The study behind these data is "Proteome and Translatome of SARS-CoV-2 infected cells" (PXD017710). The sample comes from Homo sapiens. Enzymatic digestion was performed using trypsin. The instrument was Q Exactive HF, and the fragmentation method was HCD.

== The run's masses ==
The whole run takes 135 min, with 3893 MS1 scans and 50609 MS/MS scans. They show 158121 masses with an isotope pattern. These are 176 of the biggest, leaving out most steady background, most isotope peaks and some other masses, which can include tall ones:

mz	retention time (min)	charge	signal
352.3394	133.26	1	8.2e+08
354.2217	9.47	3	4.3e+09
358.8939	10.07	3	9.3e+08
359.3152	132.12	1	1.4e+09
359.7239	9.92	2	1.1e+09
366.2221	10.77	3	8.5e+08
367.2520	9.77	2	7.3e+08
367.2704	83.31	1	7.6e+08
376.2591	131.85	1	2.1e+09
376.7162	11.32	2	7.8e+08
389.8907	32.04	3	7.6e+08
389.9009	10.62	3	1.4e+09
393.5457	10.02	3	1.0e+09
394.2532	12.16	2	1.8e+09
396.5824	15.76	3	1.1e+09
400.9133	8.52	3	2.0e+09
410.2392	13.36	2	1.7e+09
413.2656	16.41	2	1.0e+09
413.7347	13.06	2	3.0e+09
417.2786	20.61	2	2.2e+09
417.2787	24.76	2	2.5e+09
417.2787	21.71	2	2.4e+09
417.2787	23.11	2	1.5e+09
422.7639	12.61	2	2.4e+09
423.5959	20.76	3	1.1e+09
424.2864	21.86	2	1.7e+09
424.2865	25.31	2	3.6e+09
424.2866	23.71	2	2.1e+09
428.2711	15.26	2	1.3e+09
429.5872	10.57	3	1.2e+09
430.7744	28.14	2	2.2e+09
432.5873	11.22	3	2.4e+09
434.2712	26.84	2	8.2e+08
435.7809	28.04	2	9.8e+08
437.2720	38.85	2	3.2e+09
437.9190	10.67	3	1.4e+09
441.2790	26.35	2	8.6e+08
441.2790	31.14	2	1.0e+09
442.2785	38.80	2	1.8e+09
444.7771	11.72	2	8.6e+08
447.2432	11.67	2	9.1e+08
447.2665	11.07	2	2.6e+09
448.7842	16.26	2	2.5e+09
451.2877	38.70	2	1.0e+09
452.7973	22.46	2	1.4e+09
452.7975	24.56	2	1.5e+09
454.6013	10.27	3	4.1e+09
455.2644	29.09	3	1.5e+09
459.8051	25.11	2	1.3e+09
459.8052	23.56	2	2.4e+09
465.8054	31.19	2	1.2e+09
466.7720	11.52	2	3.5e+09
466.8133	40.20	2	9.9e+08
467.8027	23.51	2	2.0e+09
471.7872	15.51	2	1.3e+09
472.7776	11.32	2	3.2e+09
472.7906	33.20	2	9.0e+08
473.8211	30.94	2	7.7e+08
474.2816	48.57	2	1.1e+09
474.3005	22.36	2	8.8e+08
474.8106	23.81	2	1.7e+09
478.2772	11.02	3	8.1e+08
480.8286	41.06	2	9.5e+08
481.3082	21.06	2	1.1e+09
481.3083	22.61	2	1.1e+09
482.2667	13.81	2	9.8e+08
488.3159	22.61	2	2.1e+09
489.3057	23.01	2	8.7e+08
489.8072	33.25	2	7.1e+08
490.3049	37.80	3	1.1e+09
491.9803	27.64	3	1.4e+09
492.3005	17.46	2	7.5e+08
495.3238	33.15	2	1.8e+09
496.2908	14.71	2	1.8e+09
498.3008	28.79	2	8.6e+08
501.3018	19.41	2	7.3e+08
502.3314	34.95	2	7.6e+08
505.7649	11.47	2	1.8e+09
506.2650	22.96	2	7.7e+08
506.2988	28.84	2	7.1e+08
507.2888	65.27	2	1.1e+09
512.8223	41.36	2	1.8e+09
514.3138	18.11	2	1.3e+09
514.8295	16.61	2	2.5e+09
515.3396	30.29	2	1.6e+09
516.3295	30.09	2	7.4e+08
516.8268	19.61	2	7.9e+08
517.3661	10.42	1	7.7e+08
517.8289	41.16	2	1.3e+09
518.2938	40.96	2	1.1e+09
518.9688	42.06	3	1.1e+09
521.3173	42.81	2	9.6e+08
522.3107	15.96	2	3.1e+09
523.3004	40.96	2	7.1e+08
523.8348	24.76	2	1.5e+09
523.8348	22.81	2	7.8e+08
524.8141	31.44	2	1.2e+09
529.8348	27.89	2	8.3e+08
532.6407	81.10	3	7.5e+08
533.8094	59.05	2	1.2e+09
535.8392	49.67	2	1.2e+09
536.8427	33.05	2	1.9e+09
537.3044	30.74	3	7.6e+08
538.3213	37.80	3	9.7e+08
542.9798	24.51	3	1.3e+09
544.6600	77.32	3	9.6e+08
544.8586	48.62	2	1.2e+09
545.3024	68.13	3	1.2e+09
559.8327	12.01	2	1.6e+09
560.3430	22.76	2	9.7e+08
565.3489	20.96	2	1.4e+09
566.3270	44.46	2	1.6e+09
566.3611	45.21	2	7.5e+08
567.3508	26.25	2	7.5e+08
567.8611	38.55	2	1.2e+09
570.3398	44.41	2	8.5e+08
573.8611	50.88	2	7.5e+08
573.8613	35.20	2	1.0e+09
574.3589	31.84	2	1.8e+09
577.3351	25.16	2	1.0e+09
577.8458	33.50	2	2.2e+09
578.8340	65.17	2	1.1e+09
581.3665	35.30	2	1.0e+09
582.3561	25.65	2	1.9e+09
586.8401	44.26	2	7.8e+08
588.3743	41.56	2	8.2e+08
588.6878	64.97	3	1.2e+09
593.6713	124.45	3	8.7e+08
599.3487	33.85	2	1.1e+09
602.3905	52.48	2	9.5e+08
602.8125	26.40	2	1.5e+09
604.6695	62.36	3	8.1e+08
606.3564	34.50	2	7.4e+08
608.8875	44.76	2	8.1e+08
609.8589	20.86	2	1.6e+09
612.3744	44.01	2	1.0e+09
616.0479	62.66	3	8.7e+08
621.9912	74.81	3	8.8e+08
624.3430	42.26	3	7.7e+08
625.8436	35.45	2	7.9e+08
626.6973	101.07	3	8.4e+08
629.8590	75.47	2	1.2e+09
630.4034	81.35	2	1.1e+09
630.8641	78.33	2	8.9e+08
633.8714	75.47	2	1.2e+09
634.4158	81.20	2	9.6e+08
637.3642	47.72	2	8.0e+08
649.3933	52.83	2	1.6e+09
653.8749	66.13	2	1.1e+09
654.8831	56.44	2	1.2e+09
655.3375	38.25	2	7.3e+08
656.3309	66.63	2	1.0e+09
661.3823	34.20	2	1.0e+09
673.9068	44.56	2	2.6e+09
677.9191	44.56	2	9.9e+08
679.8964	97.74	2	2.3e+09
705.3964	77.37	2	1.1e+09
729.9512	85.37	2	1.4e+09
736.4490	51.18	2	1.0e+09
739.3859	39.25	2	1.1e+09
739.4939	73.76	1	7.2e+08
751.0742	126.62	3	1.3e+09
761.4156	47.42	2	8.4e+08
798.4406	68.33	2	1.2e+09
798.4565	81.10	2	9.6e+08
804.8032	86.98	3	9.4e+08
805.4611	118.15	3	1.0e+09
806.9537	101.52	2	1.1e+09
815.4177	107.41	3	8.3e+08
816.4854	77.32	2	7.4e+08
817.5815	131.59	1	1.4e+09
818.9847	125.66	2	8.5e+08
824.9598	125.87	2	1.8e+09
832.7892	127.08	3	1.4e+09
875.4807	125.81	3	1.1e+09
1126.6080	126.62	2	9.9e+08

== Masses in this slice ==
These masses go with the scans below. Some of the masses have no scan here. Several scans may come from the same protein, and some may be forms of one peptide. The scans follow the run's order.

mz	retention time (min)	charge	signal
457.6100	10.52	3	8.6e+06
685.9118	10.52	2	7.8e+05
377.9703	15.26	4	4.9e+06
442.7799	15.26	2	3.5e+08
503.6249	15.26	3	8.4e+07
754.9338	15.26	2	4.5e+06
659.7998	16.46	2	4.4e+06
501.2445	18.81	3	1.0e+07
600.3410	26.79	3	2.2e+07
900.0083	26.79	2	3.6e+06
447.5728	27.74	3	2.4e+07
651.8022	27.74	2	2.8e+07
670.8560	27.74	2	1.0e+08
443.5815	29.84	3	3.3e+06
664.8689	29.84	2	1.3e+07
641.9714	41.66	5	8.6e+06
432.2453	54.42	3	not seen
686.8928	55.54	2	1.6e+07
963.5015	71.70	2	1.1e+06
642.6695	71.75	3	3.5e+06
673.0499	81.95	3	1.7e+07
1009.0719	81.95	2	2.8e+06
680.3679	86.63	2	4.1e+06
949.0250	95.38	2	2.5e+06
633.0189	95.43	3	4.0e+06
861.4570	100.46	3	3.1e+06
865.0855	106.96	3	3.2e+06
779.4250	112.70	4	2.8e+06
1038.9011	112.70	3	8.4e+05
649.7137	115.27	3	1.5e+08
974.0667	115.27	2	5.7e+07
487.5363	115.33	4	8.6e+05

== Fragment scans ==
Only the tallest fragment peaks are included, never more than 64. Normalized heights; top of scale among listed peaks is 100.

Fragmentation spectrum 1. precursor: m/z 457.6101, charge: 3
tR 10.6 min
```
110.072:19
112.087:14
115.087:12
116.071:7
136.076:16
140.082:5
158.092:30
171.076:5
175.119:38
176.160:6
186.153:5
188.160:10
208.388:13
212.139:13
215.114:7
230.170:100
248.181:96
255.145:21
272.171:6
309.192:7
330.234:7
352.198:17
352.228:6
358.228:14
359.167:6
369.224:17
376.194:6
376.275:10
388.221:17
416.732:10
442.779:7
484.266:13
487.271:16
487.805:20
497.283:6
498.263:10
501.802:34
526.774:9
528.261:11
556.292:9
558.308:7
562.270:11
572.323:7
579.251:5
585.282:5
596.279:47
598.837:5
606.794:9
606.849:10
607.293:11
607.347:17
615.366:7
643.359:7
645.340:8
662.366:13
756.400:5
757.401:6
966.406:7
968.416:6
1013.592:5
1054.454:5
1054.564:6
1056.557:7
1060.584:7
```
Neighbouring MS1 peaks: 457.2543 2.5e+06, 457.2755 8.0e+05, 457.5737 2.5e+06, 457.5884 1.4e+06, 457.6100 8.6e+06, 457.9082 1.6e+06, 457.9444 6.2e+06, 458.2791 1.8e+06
Call: [TMT6plex]-QEASK[TMT6plex]PPR, probability 0.99
Protein: Mitotic interactor and substrate of PLK1 (MISP, Q8IVT2)
Fragment assignments: imm R-17 (112.087), y1-17 (158.092), y1 (175.119), whole tag (230.170), y2-17 (255.145), y2 (272.171), a1 (330.234), y3-17 (352.198), b1 (358.228), y3 (369.224), y6^2 (442.779), b2 (487.271), b5^2 (501.802), b3 (558.308), b4 (645.340), y7 (1013.592)

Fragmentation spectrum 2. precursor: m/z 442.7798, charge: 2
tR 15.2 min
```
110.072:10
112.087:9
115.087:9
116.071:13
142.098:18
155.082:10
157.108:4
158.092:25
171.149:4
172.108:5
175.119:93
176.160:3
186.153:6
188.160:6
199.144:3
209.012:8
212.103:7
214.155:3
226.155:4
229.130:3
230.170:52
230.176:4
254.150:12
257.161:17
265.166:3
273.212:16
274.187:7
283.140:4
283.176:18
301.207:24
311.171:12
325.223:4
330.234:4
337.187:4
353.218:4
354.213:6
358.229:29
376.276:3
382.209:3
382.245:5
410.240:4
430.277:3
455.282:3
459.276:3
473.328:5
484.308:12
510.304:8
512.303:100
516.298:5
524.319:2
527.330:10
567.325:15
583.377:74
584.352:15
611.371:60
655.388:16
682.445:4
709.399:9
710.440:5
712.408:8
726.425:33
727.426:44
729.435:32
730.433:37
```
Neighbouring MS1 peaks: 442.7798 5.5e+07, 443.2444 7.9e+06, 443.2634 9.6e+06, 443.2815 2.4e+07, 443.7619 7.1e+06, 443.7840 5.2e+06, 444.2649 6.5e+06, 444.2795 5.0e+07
Call: [TMT6plex]-AGPGVVR, probability 0.99
Protein: Microtubule-associated protein RP/EB family member 1 (MAPRE1, Q15691)
Fragment assignments: imm R-17 (112.087), internal GP (155.082), y1-18 (157.108), y1-17 (158.092), internal VV-28 (171.149), y1 (175.119), internal VV (199.144), internal GPG (212.103), whole tag (230.170), internal PGV (254.150), y2-17 (257.161), a1 (273.212), y2 (274.187), b1 (301.207), internal GPGV (311.171), a2 (330.234), internal PGVV (353.218), b2 (358.229), y4 (430.277), b3 (455.282), a4 (484.308), y5-17 (510.304), b4 (512.303), y5 (527.330), y6-17 (567.325), a5 (583.377), y6 (584.352), b5 (611.371), a6 (682.445), b6 (710.440)

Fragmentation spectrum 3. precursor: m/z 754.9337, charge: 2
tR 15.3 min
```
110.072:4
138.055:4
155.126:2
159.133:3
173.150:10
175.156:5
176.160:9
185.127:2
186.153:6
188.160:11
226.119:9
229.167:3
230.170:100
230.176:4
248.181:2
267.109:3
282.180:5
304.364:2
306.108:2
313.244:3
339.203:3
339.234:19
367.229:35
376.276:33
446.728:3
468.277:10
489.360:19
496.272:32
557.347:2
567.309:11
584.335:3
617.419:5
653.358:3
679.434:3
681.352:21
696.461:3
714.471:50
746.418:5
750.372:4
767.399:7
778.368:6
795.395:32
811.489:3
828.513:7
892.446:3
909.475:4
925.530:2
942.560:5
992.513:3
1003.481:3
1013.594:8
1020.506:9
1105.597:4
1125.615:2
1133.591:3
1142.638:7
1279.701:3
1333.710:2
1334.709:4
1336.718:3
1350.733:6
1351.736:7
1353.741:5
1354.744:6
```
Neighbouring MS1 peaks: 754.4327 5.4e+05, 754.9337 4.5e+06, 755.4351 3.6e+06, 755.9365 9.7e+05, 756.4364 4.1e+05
Call: [TMT6plex]-HEANNPQLK[TMT6plex], probability 0.99
Protein: Stress-induced-phosphoprotein 1 (STIP1, P31948)
Fragment assignments: imm H (110.072), internal PQ (226.119), whole tag (230.170), internal PQL (339.203), a1 (339.234), b1 (367.229), y1 (376.276), b6^2 (446.728), a2 (468.277), y2 (489.360), b2 (496.272), b3 (567.309), y3 (617.419), a4 (653.358), b4 (681.352), y4-18 (696.461), y4 (714.471), precursor-17^2 (746.418), a5 (767.399), b5-17 (778.368), b5 (795.395), y5-17 (811.489), y5 (828.513), b6 (892.446), y6-17 (925.530), y6 (942.560), a7 (992.513), b7-17 (1003.481), y7 (1013.594), b7 (1020.506), a8 (1105.597), y8-17 (1125.615), b8 (1133.591), y8 (1142.638)

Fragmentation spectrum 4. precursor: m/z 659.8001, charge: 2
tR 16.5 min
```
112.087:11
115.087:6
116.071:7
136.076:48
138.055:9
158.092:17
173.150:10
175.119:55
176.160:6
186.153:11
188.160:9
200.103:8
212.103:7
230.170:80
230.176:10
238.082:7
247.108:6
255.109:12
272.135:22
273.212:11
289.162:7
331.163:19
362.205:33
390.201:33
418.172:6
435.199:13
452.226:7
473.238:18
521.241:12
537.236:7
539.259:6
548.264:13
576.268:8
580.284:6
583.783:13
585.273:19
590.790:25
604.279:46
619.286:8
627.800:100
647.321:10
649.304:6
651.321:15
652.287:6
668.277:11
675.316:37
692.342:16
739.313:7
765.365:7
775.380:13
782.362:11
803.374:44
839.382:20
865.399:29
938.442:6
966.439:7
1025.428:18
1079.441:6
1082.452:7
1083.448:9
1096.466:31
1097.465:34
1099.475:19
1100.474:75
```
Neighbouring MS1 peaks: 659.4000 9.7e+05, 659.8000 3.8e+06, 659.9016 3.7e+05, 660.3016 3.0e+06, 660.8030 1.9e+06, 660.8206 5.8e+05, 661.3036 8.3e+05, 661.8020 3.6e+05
Call: [TMT6plex]-C[Carbamidomethyl]M[Oxidation]MAQYNR, probability 0.85; or [TMT6plex]-C[Carbamidomethyl]MM[Oxidation]AQYNR, probability 0.10
These differ only in where the modification sits.
Protein: Stress-induced-phosphoprotein 1 (STIP1, P31948)
Fragment assignments for the first candidate: imm R-17 (112.087), imm Y (136.076), y1-17 (158.092), y1 (175.119), whole tag (230.170), y2-17 (272.135), y2 (289.162), a1 (362.205), b1 (390.201), y3-17 (435.199), y3 (452.226), b2-64 (473.238), b2 (537.236), y4 (580.284), b3-64 (604.279), precursor-64^2 (627.800), y5 (651.321), b3 (668.277), b4-64 (675.316), b4 (739.313), y6 (782.362), b5-64 (803.374), y7-64 (865.399), b6-64 (966.439)

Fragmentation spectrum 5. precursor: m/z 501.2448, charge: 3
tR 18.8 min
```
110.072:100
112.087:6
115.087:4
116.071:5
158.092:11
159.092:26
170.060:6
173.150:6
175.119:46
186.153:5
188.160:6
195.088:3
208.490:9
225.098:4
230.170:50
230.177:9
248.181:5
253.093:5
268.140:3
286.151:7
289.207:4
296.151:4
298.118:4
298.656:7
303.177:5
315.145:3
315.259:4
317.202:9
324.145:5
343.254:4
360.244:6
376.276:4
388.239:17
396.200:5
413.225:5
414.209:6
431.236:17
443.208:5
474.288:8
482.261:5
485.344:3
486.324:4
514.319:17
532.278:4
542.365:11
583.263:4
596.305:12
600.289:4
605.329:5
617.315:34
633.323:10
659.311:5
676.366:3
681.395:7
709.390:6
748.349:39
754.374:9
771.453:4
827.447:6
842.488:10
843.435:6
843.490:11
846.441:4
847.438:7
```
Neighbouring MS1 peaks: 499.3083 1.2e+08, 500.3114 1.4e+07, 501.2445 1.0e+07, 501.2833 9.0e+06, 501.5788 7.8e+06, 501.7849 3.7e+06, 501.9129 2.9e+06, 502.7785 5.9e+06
Call: [TMT6plex]-SANMDHWQQR, probability 0.99
Protein: Methionine adenosyltransferase 2 subunit beta (MAT2B, Q9NZL9)
Fragment assignments: imm H (110.072), imm R-17 (112.087), y1-17 (158.092), imm W (159.092), y1 (175.119), internal DH-28 (225.098), whole tag (230.170), internal DH (253.093), y2-17 (286.151), a1 (289.207), internal HW-28 (296.151), y2 (303.177), internal WQ (315.145), b1 (317.202), internal HW (324.145), a2 (360.244), b2 (388.239), y3-18 (413.225), y3-17 (414.209), y3 (431.236), b6^2 (443.208), a3 (474.288), y4-17 (600.289), a4 (605.329), y4 (617.315), b4 (633.323), b5 (748.349), y5 (754.374)

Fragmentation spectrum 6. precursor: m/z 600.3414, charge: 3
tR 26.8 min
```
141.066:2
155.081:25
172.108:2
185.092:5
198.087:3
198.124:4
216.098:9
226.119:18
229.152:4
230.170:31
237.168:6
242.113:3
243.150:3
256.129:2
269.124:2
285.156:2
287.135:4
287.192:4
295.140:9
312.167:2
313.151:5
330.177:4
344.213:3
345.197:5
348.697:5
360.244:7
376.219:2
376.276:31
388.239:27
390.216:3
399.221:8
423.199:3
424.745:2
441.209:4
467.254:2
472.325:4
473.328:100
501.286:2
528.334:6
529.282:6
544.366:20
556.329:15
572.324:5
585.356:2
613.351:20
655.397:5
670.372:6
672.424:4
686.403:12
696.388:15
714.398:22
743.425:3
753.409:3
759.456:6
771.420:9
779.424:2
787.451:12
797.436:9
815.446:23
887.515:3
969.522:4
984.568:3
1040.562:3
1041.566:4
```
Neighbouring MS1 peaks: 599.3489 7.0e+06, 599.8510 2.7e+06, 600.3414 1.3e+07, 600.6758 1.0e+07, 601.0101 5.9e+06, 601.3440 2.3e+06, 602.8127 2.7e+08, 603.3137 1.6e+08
Call: [TMT6plex]-GTPAGTTPGASQAPK[TMT6plex], probability 0.99
Protein: Mitotic interactor and substrate of PLK1 (MISP, Q8IVT2)
Fragment assignments: internal PG (155.081), internal SQ-18 (198.087), internal SQ (216.098), internal PAG (226.119), whole tag (230.170), y2^2 (237.168), internal TPG (256.129), internal ASQ-18 (269.124), internal ASQ (287.135), b1 (287.192), internal PGAS (313.151), a2 (360.244), y1 (376.276), b2 (388.239), internal PGASQ (441.209), y2 (473.328), a4 (528.334), y3 (544.366), b4 (556.329), a5 (585.356), b5 (613.351), y4-17 (655.397), y4 (672.424), a6 (686.403), b6-18 (696.388), b6 (714.398), y5 (759.456), a7 (787.451), b7-18 (797.436), b7 (815.446), y7 (887.515), b9 (969.522), y8 (984.568), b10 (1040.562), b10+i (1041.566)

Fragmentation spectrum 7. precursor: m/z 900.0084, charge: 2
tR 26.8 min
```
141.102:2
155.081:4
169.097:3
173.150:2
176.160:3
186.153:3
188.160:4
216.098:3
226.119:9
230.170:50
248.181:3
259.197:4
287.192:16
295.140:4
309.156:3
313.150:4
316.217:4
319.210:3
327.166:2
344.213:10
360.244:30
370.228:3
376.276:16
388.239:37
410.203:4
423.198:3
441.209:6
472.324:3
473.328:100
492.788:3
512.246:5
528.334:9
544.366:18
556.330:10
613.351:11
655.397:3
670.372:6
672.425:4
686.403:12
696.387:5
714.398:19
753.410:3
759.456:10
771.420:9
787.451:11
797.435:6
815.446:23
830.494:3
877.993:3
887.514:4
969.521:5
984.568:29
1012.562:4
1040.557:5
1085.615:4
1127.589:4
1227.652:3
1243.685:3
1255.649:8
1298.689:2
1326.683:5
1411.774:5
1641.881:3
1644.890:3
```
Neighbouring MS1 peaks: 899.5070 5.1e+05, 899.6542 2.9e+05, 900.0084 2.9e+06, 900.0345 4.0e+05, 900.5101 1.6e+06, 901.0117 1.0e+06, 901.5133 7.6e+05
Same neutral mass as scan 6, in a different charge state and at about the same time. Recurring here: that scan's b10, y1, y2, y3, y4, y5, y7 and y8.
Call: [TMT6plex]-GTPAGTTPGASQAPK[TMT6plex], probability 0.99
Protein: Mitotic interactor and substrate of PLK1 (MISP, Q8IVT2)
Fragment assignments: internal PA-28 (141.102), internal PG (155.081), internal PA (169.097), internal SQ (216.098), internal PAG (226.119), whole tag (230.170), a1 (259.197), b1 (287.192), internal PGAS (313.150), internal TPAG (327.166), a2 (360.244), b2-18 (370.228), y1 (376.276), b2 (388.239), internal PGASQ (441.209), y2 (473.328), y8^2 (492.788), internal PGASQA (512.246), a4 (528.334), y3 (544.366), b4 (556.330), b5 (613.351), y4-17 (655.397), y4 (672.425), a6 (686.403), b6-18 (696.387), b6 (714.398), y5 (759.456), a7 (787.451), b7-18 (797.435), b7 (815.446), y6 (830.494), y7 (887.514), b9 (969.521), y8 (984.568), a10 (1012.562), b10 (1040.557), y9 (1085.615), b11 (1127.589), a12 (1227.652), y11 (1243.685), b12 (1255.649), a13 (1298.689), b13 (1326.683), y13 (1411.774)

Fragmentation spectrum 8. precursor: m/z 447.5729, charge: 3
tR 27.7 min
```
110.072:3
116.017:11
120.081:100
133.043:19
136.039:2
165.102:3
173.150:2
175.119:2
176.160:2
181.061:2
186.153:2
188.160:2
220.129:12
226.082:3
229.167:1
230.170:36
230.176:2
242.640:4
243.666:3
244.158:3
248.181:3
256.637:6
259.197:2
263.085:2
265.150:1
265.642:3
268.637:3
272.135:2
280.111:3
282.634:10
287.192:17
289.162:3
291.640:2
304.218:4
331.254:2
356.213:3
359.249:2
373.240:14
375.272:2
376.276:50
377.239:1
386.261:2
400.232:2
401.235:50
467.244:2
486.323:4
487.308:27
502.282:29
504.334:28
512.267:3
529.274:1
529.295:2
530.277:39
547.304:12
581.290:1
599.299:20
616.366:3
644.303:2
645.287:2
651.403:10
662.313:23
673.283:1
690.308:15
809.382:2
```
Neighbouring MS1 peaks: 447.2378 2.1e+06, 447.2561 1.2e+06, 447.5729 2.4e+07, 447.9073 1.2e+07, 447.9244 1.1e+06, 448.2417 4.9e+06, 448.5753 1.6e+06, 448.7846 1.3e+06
Call: [TMT6plex]-GNEC[Carbamidomethyl]FQK[TMT6plex], probability 0.99
Protein: Stress-induced-phosphoprotein 1 (STIP1, P31948)
Fragment assignments: imm F (120.081), imm C(cam) (133.043), whole tag (230.170), y2-17^2 (244.158), a1 (259.197), b1 (287.192), y1-17 (359.249), a2 (373.240), y1 (376.276), b2 (401.235), y2-18 (486.323), y2-17 (487.308), a3 (502.282), y2 (504.334), b3-18 (512.267), b3 (530.277), y3 (651.403), a4 (662.313), b4-17 (673.283), b4 (690.308)

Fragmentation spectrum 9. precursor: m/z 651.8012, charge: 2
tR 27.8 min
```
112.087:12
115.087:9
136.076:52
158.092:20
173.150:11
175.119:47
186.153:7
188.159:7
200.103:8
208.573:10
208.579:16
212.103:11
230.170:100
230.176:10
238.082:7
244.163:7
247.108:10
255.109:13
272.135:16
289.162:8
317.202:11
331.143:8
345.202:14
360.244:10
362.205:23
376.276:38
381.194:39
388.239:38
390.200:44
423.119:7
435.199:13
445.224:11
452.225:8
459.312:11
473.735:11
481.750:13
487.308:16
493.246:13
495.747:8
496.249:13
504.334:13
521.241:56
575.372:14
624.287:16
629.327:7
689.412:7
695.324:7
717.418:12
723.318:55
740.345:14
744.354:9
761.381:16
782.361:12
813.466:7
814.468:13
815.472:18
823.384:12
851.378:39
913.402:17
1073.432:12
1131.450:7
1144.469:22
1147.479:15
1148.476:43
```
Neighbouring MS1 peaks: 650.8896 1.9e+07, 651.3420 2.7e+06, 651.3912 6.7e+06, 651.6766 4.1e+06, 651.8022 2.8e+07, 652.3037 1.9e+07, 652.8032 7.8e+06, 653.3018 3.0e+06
Relative to scan 4, the neutral mass is about 16.00 Da lighter. The peaks in common include scan 4's b1, y1, y2, y3 and y6. Moved by the same mass: that scan's b2 to 521.241, b4 to 723.318.
Call: [TMT6plex]-C[Carbamidomethyl]MMAQYNR, probability 0.99
Protein: Stress-induced-phosphoprotein 1 (STIP1, P31948)
Fragment assignments: imm R-17 (112.087), imm Y (136.076), y1-17 (158.092), y1 (175.119), whole tag (230.170), y2-17 (272.135), y2 (289.162), internal MAQ (331.143), a1 (362.205), b1 (390.200), y3-17 (435.199), y3 (452.225), a2 (493.246), b2 (521.241), a3 (624.287), a4 (695.324), b4 (723.318), y6 (782.361), a5 (823.384), b5 (851.378), y7 (913.402)

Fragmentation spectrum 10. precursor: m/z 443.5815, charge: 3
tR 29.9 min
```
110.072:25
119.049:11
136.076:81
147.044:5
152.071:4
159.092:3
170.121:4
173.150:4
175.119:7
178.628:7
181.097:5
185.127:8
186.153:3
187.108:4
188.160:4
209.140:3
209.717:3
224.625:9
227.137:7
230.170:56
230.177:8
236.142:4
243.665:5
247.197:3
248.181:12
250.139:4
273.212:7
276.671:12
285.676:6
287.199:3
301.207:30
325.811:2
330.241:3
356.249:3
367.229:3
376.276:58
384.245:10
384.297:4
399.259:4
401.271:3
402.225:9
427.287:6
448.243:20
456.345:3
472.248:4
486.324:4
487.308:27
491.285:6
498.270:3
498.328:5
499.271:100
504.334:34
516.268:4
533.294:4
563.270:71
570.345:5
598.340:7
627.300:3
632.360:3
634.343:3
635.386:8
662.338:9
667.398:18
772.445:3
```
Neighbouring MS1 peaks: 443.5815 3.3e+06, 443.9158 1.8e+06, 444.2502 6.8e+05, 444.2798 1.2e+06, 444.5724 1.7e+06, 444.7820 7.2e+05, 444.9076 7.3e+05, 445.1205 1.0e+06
Call: [TMT6plex]-AM[Oxidation]DVYQK[TMT6plex], probability 0.99
Protein: Stress-induced-phosphoprotein 1 (STIP1, P31948)
Fragment assignments: imm Y (136.076), whole tag (230.170), a1 (273.212), b1 (301.207), y1 (376.276), b2-64 (384.245), b2 (448.243), y2-18 (486.324), y2-17 (487.308), b3-64 (499.271), y2 (504.334), b3 (563.270), b4-64 (598.340), a4 (634.343), b4 (662.338), y3 (667.398)

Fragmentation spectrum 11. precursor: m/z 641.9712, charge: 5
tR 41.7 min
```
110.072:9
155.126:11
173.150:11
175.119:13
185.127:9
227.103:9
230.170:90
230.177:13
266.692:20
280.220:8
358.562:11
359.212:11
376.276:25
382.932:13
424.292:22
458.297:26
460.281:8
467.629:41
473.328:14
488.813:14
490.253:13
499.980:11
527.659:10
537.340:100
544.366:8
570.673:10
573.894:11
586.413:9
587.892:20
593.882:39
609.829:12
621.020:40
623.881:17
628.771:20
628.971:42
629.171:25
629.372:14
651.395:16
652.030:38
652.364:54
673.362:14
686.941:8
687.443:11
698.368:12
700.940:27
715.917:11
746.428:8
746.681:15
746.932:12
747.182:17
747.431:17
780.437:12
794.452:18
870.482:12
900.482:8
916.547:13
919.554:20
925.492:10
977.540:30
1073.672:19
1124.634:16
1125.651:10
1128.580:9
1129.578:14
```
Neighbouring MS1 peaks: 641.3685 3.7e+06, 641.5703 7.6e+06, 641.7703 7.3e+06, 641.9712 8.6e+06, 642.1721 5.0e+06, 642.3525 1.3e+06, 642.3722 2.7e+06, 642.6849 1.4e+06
Call: [TMT6plex]-K[TMT6plex]ETK[TMT6plex]PEPM[Oxidation]EEDLPENK[TMT6plex]K[TMT6plex] picked at isotope +2, probability 0.90
Protein: Stress-induced-phosphoprotein 1 (STIP1, P31948)
Fragment assignments: whole tag (230.170), y5^3 (358.562), y1 (376.276), y3^2 (424.292), b6^3 (467.629), y4^2 (488.813), b7^3 (499.980), y5^2 (537.340), b4^2 (587.892), y6^2 (593.882), precursor-64^5 (628.771), precursor-64^5+i (628.971), precursor-64^5+2i (629.171), precursor-64^5+3i (629.372), y7^2 (651.395), b11^3 (673.362), b6^2 (700.940), y8^2 (715.917), y9^2 (780.437), y5 (1073.672)

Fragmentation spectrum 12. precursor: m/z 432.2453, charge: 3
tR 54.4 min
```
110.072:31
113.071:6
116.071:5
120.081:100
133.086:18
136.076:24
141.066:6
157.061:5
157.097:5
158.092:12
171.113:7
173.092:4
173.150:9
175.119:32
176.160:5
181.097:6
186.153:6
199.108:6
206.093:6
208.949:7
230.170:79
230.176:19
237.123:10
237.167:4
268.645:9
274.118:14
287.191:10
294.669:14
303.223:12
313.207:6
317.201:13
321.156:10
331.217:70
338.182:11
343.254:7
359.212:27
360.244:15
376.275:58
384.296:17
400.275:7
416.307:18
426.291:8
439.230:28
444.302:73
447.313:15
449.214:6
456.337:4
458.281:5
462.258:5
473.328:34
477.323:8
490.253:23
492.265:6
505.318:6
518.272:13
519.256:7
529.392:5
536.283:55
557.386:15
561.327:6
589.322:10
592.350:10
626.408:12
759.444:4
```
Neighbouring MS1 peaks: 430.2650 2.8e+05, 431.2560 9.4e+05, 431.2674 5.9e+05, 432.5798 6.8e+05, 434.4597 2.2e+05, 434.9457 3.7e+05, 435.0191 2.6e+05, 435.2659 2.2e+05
Call: [TMT6plex]-TLLSDPTYR, probability 0.99
Protein: Stress-induced-phosphoprotein 1 (STIP1, P31948)
Fragment assignments: imm Y (136.076), y1-17 (158.092), y1 (175.119), whole tag (230.170), y4^2 (268.645), a1 (303.223), y2-17 (321.156), b1 (331.217), y2 (338.182), a2 (416.307), b2-18 (426.291), y3 (439.230), b2 (444.302), y4-18 (518.272), y4-17 (519.256), a3 (529.392), y4 (536.283), b3 (557.386), b4-18 (626.408), b5 (759.444)

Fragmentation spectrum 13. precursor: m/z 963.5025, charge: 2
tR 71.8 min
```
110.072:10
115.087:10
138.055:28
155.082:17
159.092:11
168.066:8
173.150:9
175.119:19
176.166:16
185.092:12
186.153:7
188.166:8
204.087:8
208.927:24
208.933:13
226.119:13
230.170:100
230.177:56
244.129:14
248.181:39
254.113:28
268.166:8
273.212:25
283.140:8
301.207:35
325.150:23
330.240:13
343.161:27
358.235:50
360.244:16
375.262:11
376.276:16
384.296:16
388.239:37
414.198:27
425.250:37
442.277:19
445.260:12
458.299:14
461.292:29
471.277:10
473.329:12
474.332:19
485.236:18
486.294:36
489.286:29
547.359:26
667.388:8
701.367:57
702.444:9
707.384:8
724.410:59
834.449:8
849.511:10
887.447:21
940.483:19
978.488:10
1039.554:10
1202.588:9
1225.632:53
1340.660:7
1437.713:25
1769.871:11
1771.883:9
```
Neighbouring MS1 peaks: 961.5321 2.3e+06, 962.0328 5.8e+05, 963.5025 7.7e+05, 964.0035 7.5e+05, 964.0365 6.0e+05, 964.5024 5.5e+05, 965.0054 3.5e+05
Call: [TMT6plex]-ASTPDWVSEGPQPGLR, probability 0.99
Protein: Mitotic interactor and substrate of PLK1 (MISP, Q8IVT2)
Fragment assignments: internal GP (155.082), imm W (159.092), y1 (175.119), internal PQ (226.119), whole tag (230.170), internal PGL (268.166), a1 (273.212), internal GPQ (283.140), b1 (301.207), a2 (360.244), b2 (388.239), y4-17 (425.250), y4 (442.277), a3 (461.292), b3-18 (471.277), b3 (489.286), y6 (667.388), b5 (701.367), y7-17 (707.384), y7 (724.410), b6 (887.447), y9 (940.483), y10 (1039.554), b9 (1202.588), y11 (1225.632), y12 (1340.660), y13 (1437.713)

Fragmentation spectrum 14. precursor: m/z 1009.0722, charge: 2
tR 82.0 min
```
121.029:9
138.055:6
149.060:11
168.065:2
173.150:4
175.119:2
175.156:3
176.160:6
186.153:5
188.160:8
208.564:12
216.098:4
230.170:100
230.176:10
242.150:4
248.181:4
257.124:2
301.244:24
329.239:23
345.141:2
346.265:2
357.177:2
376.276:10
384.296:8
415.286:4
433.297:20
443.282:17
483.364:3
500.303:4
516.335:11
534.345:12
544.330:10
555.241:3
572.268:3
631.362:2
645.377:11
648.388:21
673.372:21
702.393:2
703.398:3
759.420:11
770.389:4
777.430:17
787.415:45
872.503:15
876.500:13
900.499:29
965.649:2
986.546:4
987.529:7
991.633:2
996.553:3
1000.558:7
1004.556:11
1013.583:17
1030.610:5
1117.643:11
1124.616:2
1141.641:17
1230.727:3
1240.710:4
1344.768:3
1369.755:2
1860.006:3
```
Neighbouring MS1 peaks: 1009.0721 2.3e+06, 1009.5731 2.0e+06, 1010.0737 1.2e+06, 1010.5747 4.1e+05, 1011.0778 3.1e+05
Call: [TMT6plex]-VNTENLLQVENTGK[TMT6plex], probability 0.99
Protein: Phenazine biosynthesis-like domain-containing protein (PBLD, P30039)
Fragment assignments: internal NT (216.098), whole tag (230.170), internal LQ (242.150), a1 (301.244), b1 (329.239), internal NTE (345.141), internal ENL (357.177), y1 (376.276), a2 (415.286), y2 (433.297), b2 (443.282), a3 (516.335), y3 (534.345), b3 (544.330), y4-17 (631.362), a4 (645.377), y4 (648.388), b4 (673.372), y5-18 (759.420), b5-17 (770.389), y5 (777.430), b5 (787.415), a6 (872.503), y6 (876.500), b6 (900.499), y7-18 (986.546), y7-17 (987.529), b7-17 (996.553), precursor-17^2 (1000.558), y7 (1004.556), b7 (1013.583), y8 (1117.643), b8-17 (1124.616), b8 (1141.641), y9 (1230.727), b9 (1240.710), y10 (1344.768), b10 (1369.755)

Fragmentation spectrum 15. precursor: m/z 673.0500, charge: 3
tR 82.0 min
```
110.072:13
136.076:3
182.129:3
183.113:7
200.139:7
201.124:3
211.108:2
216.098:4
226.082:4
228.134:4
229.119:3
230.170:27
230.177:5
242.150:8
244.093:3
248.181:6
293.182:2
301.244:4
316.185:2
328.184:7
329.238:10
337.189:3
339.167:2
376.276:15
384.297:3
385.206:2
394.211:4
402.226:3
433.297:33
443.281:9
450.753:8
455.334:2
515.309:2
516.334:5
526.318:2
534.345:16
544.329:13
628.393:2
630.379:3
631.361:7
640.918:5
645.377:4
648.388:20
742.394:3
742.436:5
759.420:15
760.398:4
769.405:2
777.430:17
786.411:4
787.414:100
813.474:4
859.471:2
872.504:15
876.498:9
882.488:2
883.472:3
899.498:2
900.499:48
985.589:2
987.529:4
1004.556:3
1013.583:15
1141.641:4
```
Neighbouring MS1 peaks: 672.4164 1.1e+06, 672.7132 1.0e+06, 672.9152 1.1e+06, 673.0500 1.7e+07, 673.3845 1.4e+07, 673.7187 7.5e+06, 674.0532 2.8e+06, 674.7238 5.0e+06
Same neutral mass as scan 14, at another charge and at about the same time. The peaks in common include scan 14's b8, y1, y2, y3, y4, y5, y6 and y7.
Call: [TMT6plex]-VNTENLLQVENTGK[TMT6plex], probability 0.99
Protein: Phenazine biosynthesis-like domain-containing protein (PBLD, P30039)
Fragment assignments: internal NL-28 (200.139), internal VE-28 (201.124), internal VE-18 (211.108), internal NT (216.098), internal EN-18 (226.082), internal NL (228.134), internal VE (229.119), whole tag (230.170), internal LQ (242.150), internal EN (244.093), a1 (301.244), y4-17^2 (316.185), b1 (329.238), y1 (376.276), y2 (433.297), b2 (443.281), a3 (516.334), b3-18 (526.318), y3 (534.345), b3 (544.329), y4-18 (630.379), y4-17 (631.361), y4 (648.388), y5-18 (759.420), y5-17 (760.398), b5-18 (769.405), y5 (777.430), b5 (787.414), y6-17 (859.471), a6 (872.504), y6 (876.498), b6-18 (882.488), b6-17 (883.472), b6 (900.499), a7 (985.589), y7-17 (987.529), y7 (1004.556), b7 (1013.583), b8 (1141.641)

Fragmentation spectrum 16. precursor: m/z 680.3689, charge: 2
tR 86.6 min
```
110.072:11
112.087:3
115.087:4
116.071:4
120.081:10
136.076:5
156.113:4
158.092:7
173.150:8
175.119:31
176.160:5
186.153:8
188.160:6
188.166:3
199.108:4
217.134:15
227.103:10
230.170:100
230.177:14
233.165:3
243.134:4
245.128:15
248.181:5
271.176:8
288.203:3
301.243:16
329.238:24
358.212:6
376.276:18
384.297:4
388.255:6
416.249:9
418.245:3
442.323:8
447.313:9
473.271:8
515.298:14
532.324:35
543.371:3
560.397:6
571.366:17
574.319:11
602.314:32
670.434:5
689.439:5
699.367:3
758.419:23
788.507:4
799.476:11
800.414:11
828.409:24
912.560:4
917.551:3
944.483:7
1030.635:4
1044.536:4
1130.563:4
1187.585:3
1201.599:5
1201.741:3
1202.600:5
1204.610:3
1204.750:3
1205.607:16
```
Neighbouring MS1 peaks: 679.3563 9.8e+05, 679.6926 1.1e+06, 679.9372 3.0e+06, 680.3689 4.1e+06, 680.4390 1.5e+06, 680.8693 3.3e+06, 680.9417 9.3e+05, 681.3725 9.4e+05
Call: [TMT6plex]-WGEPEPFLR, probability 0.99
Protein: DNA polymerase delta catalytic subunit (POLD1, P28340)
Fragment assignments: imm R-17 (112.087), imm F (120.081), y1-17 (158.092), y1 (175.119), whole tag (230.170), y2-17 (271.176), y2 (288.203), internal PFL (358.212), a1 (388.255), b1 (416.249), y3-17 (418.245), b2 (473.271), y4-17 (515.298), y4 (532.324), a3 (574.319), b3 (602.314), b4 (699.367), y6 (758.419), a5 (800.414), b5 (828.409), y8 (944.483)

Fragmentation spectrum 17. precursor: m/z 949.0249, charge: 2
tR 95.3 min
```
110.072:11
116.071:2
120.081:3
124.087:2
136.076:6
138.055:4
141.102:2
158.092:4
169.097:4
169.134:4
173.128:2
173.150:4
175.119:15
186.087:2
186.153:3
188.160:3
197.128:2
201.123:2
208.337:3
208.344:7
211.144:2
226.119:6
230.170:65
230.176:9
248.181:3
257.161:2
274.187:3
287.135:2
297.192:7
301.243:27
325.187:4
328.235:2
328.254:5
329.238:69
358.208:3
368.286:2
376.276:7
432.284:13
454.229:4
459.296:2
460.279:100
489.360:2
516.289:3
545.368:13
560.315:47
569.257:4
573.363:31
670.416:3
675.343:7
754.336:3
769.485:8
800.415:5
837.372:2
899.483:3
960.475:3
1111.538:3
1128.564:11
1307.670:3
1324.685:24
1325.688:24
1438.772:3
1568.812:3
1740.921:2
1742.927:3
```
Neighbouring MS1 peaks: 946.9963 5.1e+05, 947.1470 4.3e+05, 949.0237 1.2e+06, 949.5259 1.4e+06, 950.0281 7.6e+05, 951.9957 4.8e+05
Call: [TMT6plex]-VMIPVPAGVEDGQTVR, probability 0.99
Protein: DnaJ homolog subfamily A member 3, mitochondrial (DNAJA3, Q96EY1)
Fragment assignments: internal PA-28 (141.102), y1-17 (158.092), internal PA (169.097), internal PV-28 (169.134), internal TV-28 (173.128), y1 (175.119), internal GQ (186.087), internal PV (197.128), internal TV (201.123), internal IP (211.144), internal PAG (226.119), whole tag (230.170), y2-17 (257.161), y2 (274.187), internal GQT (287.135), a1 (301.243), internal VPAG (325.187), b1 (329.238), y3-17 (358.208), a2 (432.284), internal PAGVE (454.229), b2 (460.279), a3 (545.368), y5 (560.315), internal PAGVED (569.257), b3 (573.363), b4 (670.416), y6 (675.343), b5 (769.485), y9 (960.475), y11-17 (1111.538), y11 (1128.564), y13-17 (1307.670), y13 (1324.685), y13+i (1325.688), y15 (1568.812)

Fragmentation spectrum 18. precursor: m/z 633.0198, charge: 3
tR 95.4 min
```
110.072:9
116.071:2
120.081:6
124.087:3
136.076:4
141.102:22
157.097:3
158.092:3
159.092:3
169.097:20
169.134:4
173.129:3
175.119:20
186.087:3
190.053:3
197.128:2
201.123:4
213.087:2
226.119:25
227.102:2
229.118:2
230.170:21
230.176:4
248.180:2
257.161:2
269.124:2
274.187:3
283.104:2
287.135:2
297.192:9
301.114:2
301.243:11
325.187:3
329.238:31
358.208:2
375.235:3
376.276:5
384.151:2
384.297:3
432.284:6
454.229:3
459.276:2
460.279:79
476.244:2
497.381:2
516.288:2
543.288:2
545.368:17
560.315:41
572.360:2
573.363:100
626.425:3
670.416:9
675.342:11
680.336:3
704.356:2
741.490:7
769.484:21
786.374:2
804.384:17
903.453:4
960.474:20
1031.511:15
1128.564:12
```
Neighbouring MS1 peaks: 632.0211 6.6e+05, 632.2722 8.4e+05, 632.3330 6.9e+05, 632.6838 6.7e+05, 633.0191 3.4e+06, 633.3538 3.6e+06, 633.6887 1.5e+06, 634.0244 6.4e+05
The same neutral mass as scan 17, at another charge and at about the same time. Recurring here: scan 17's b4, b5, y1, y2, y5, y6, y9 and y11.
Call: [TMT6plex]-VMIPVPAGVEDGQTVR, probability 0.99
Protein: DnaJ homolog subfamily A member 3, mitochondrial (DNAJA3, Q96EY1)
Fragment assignments: internal PA-28 (141.102), internal GV (157.097), y1-17 (158.092), internal PA (169.097), internal PV-28 (169.134), internal TV-28 (173.129), y1 (175.119), internal GQ (186.087), internal PV (197.128), internal TV (201.123), internal PAG (226.119), internal VE (229.118), whole tag (230.170), y2-17 (257.161), internal GQT-18 (269.124), y2 (274.187), internal GQT (287.135), internal DGQ (301.114), a1 (301.243), internal VPAG (325.187), b1 (329.238), y3-17 (358.208), y3 (375.235), a2 (432.284), internal PAGVE (454.229), b2 (460.279), y5-17 (543.288), a3 (545.368), y5 (560.315), b3 (573.363), b4 (670.416), y6 (675.342), a5 (741.490), b5 (769.484), y7-18 (786.374), y7 (804.384), y8 (903.453), y9 (960.474), y10 (1031.511), y11 (1128.564)

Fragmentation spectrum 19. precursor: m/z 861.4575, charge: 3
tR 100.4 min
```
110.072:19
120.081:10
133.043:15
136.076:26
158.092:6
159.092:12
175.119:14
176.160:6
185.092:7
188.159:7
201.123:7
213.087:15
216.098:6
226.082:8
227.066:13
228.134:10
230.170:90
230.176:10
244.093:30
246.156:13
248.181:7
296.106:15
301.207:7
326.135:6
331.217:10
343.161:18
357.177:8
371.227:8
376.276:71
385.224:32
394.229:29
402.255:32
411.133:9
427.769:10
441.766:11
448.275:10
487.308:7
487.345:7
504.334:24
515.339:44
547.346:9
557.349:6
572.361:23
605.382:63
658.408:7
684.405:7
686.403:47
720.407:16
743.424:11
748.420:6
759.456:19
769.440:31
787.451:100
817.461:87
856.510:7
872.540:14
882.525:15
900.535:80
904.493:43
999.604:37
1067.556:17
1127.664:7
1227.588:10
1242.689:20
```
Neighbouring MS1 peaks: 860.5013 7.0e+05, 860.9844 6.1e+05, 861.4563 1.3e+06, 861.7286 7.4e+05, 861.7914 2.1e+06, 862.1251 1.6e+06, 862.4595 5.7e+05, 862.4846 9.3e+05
Call: [TMT6plex]-TAIGNTLVQDIC[Carbamidomethyl]YSPDTQK[TMT6plex], probability 0.99
Protein: Phenazine biosynthesis-like domain-containing protein (PBLD, P30039)
Fragment assignments: imm C(cam) (133.043), imm Y (136.076), internal SP (185.092), internal PD (213.087), internal NT (216.098), internal VQ (228.134), whole tag (230.170), internal QD (244.093), b1 (331.217), internal VQD (343.161), internal QDI (357.177), y1 (376.276), b2 (402.255), internal C[Carbamidomethyl]YS (411.133), y2-17 (487.308), a3 (487.345), y2 (504.334), b3 (515.339), b4 (572.361), y3 (605.382), a5 (658.408), b5 (686.403), y4 (720.407), a6 (759.456), b6-18 (769.440), b6 (787.451), y5 (817.461), a7 (872.540), b7-18 (882.525), b7 (900.535), y6 (904.493), b8 (999.604), y7 (1067.556), b9 (1127.664), y8 (1227.588), b10 (1242.689)

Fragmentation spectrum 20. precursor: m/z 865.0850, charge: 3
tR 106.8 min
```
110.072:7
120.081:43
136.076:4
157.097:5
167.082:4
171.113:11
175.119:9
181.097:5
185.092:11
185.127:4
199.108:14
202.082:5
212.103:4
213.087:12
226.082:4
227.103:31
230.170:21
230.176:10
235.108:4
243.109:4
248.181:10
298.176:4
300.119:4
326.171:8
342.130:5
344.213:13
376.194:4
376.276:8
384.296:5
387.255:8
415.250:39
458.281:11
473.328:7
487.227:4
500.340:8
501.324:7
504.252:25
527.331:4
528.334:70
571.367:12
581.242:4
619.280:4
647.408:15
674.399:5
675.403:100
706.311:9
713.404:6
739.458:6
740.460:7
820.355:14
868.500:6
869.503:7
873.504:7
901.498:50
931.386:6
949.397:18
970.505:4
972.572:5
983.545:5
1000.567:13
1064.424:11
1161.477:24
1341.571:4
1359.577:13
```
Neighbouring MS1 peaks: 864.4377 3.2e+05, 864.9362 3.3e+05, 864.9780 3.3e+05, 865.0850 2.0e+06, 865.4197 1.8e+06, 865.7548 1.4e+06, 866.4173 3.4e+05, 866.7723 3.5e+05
Call: [TMT6plex]-NALFPEVFSPTPDENSDQNSR, probability 0.99
Protein: Mitotic interactor and substrate of PLK1 (MISP, Q8IVT2)
Fragment assignments: imm F (120.081), internal SP-28 (157.097), internal SP-18 (167.082), internal PT-28 (171.113), y1 (175.119), internal PT-18 (181.097), internal SP (185.092), internal AL (185.127), internal PT (199.108), internal NS (202.082), internal PD (213.087), internal PE (227.103), whole tag (230.170), internal FS (235.108), internal QN (243.109), internal PEV (326.171), internal PDE (342.130), b1 (344.213), y3 (376.194), a2 (387.255), b2 (415.250), y4-17 (487.227), a3 (500.340), y4 (504.252), b3 (528.334), y10^2 (581.242), y5 (619.280), a4 (647.408), b4 (675.403), y6 (706.311), y7 (820.355), a6 (873.504), b6 (901.498), y8-18 (931.386), y8 (949.397), a7 (972.572), b7-17 (983.545), b7 (1000.567), y9 (1064.424), y10 (1161.477), y12-18 (1341.571), y12 (1359.577)

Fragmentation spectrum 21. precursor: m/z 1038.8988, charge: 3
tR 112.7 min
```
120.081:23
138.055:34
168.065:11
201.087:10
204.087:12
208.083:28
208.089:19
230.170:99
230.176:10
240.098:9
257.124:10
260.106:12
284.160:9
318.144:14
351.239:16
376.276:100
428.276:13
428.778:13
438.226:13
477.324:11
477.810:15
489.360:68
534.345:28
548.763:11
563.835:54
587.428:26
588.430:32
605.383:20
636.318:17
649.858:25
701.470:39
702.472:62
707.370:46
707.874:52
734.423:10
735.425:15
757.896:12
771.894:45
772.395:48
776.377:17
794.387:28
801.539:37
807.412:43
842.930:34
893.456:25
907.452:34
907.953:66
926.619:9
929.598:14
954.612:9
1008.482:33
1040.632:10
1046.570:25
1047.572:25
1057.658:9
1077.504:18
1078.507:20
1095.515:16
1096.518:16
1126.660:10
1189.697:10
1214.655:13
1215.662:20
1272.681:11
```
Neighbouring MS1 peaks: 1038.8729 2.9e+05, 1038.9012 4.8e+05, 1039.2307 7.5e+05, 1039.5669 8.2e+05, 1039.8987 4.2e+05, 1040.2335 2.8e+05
Call: [TMT6plex]-K[TMT6plex]NPGVGN[Deamidated]GDDEAAELMQQVNVLK[TMT6plex], probability 0.98
Protein: Microtubule-associated protein RP/EB family member 1 (MAPRE1, Q15691)
Fragment assignments: internal EA (201.087), whole tag (230.170), internal QQ (257.124), internal MQ (260.106), b2^2 (351.239), y1 (376.276), b4^2 (428.276), b4^2+i (428.778), b5^2 (477.810), y2 (489.360), b7^2 (563.835), b1 (587.428), y3 (588.430), b9^2 (649.858), b2 (701.470), y4 (702.472), b10^2 (707.370), b10^2+i (707.874), b11^2 (771.894), b11^2+i (772.395), y5 (801.539), b12^2 (807.412), b13^2 (842.930), b14^2 (907.452), b14^2+i (907.953), a5 (926.619), y6 (929.598), b5 (954.612), y7-17 (1040.632), y7 (1057.658), b7 (1126.660)

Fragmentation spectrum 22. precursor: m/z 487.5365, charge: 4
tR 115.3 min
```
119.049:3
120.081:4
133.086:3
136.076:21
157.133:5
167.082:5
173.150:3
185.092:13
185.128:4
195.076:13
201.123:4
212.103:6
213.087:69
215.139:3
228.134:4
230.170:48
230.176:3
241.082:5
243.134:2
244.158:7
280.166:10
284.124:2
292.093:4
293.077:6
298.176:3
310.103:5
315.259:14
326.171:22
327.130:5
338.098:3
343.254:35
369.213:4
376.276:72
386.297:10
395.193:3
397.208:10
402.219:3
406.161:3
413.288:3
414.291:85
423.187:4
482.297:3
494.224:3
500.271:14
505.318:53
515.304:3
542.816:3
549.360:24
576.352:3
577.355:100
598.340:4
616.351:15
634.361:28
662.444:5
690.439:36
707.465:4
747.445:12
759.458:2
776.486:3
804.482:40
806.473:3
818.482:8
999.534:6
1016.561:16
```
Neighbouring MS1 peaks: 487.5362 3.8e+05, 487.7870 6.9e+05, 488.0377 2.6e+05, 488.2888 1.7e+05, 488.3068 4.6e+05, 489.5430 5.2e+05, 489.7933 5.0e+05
Call: [TMT6plex]-LAYINPDLALEEK[TMT6plex], probability 0.99
Protein: Stress-induced-phosphoprotein 1 (STIP1, P31948)
Fragment assignments: imm Y (136.076), internal LA-28 (157.133), internal PD-28 (185.092), internal LA (185.128), internal NP (212.103), internal PD (213.087), internal LE-28 (215.139), internal IN (228.134), whole tag (230.170), internal LE (243.134), y2-18^2 (244.158), a1 (315.259), internal PDL (326.171), internal NPD (327.130), b1 (343.254), y1 (376.276), a2 (386.297), internal PDLA (397.208), b2 (414.291), y2 (505.318), a3 (549.360), b3 (577.355), y3-18 (616.351), y3 (634.361), a4 (662.444), b4 (690.439), y4 (747.445), a5 (776.486), b5 (804.482), y5 (818.482), b7-17 (999.534), b7 (1016.561)

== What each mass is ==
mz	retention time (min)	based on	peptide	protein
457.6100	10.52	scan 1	[TMT6plex]-QEASK[TMT6plex]PPR	MISP
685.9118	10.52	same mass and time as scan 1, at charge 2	[TMT6plex]-QEASK[TMT6plex]PPR	MISP
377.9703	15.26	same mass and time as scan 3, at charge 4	[TMT6plex]-HEANNPQLK[TMT6plex]	STIP1
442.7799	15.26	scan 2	[TMT6plex]-AGPGVVR	MAPRE1
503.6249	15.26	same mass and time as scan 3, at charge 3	[TMT6plex]-HEANNPQLK[TMT6plex]	STIP1
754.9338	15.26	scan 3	[TMT6plex]-HEANNPQLK[TMT6plex]	STIP1
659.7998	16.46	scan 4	[TMT6plex]-C[Carbamidomethyl]M[Oxidation]MAQYNR (site uncertain)	STIP1
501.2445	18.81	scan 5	[TMT6plex]-SANMDHWQQR	MAT2B
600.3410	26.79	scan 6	[TMT6plex]-GTPAGTTPGASQAPK[TMT6plex]	MISP
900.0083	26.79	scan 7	[TMT6plex]-GTPAGTTPGASQAPK[TMT6plex]	MISP
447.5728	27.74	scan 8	[TMT6plex]-GNEC[Carbamidomethyl]FQK[TMT6plex]	STIP1
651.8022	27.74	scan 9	[TMT6plex]-C[Carbamidomethyl]MMAQYNR	STIP1
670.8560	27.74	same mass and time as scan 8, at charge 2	[TMT6plex]-GNEC[Carbamidomethyl]FQK[TMT6plex]	STIP1
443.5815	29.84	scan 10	[TMT6plex]-AM[Oxidation]DVYQK[TMT6plex]	STIP1
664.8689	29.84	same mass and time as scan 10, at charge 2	[TMT6plex]-AM[Oxidation]DVYQK[TMT6plex]	STIP1
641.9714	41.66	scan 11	[TMT6plex]-K[TMT6plex]ETK[TMT6plex]PEPM[Oxidation]EEDLPENK[TMT6plex]K[TMT6plex] picked at isotope +2	STIP1
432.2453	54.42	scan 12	[TMT6plex]-TLLSDPTYR	STIP1
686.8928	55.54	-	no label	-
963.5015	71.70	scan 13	[TMT6plex]-ASTPDWVSEGPQPGLR	MISP
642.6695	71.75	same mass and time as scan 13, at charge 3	[TMT6plex]-ASTPDWVSEGPQPGLR	MISP
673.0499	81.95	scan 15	[TMT6plex]-VNTENLLQVENTGK[TMT6plex]	PBLD
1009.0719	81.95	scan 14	[TMT6plex]-VNTENLLQVENTGK[TMT6plex]	PBLD
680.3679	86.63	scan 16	[TMT6plex]-WGEPEPFLR	POLD1
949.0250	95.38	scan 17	[TMT6plex]-VMIPVPAGVEDGQTVR	DNAJA3
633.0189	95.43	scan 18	[TMT6plex]-VMIPVPAGVEDGQTVR	DNAJA3
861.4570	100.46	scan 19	[TMT6plex]-TAIGNTLVQDIC[Carbamidomethyl]YSPDTQK[TMT6plex]	PBLD
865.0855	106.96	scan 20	[TMT6plex]-NALFPEVFSPTPDENSDQNSR	MISP
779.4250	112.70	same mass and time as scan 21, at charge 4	[TMT6plex]-K[TMT6plex]NPGVGN[Deamidated]GDDEAAELMQQVNVLK[TMT6plex]	MAPRE1
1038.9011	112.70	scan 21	[TMT6plex]-K[TMT6plex]NPGVGN[Deamidated]GDDEAAELMQQVNVLK[TMT6plex]	MAPRE1
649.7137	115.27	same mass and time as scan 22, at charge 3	[TMT6plex]-LAYINPDLALEEK[TMT6plex]	STIP1
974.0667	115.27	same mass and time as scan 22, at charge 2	[TMT6plex]-LAYINPDLALEEK[TMT6plex]	STIP1
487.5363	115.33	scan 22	[TMT6plex]-LAYINPDLALEEK[TMT6plex]	STIP1

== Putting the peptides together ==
- Scans 1, 6, 7, 13 and 20: 4 peptides of Mitotic interactor and substrate of PLK1 (MISP, Q8IVT2). These scans cover residues 218-232, 375-390, 482-489 and 567-587 of its 679 residues.
- Scans 2 and 21: 2 peptides of Microtubule-associated protein RP/EB family member 1 (MAPRE1, Q15691). These scans cover residues 175-204 of its 268 residues.
- Scans 3, 4, 8, 9, 10, 11, 12 and 22: 7 peptides of Stress-induced-phosphoprotein 1 (STIP1, P31948). These scans cover residues 101-109, 145-153, 207-223, 352-364, 367-373, 447-453 and 471-478 of its 543 residues.
- Scans 14, 15 and 19: 2 peptides of Phenazine biosynthesis-like domain-containing protein (PBLD, P30039). These scans cover residues 142-160 and 179-192 of its 288 residues.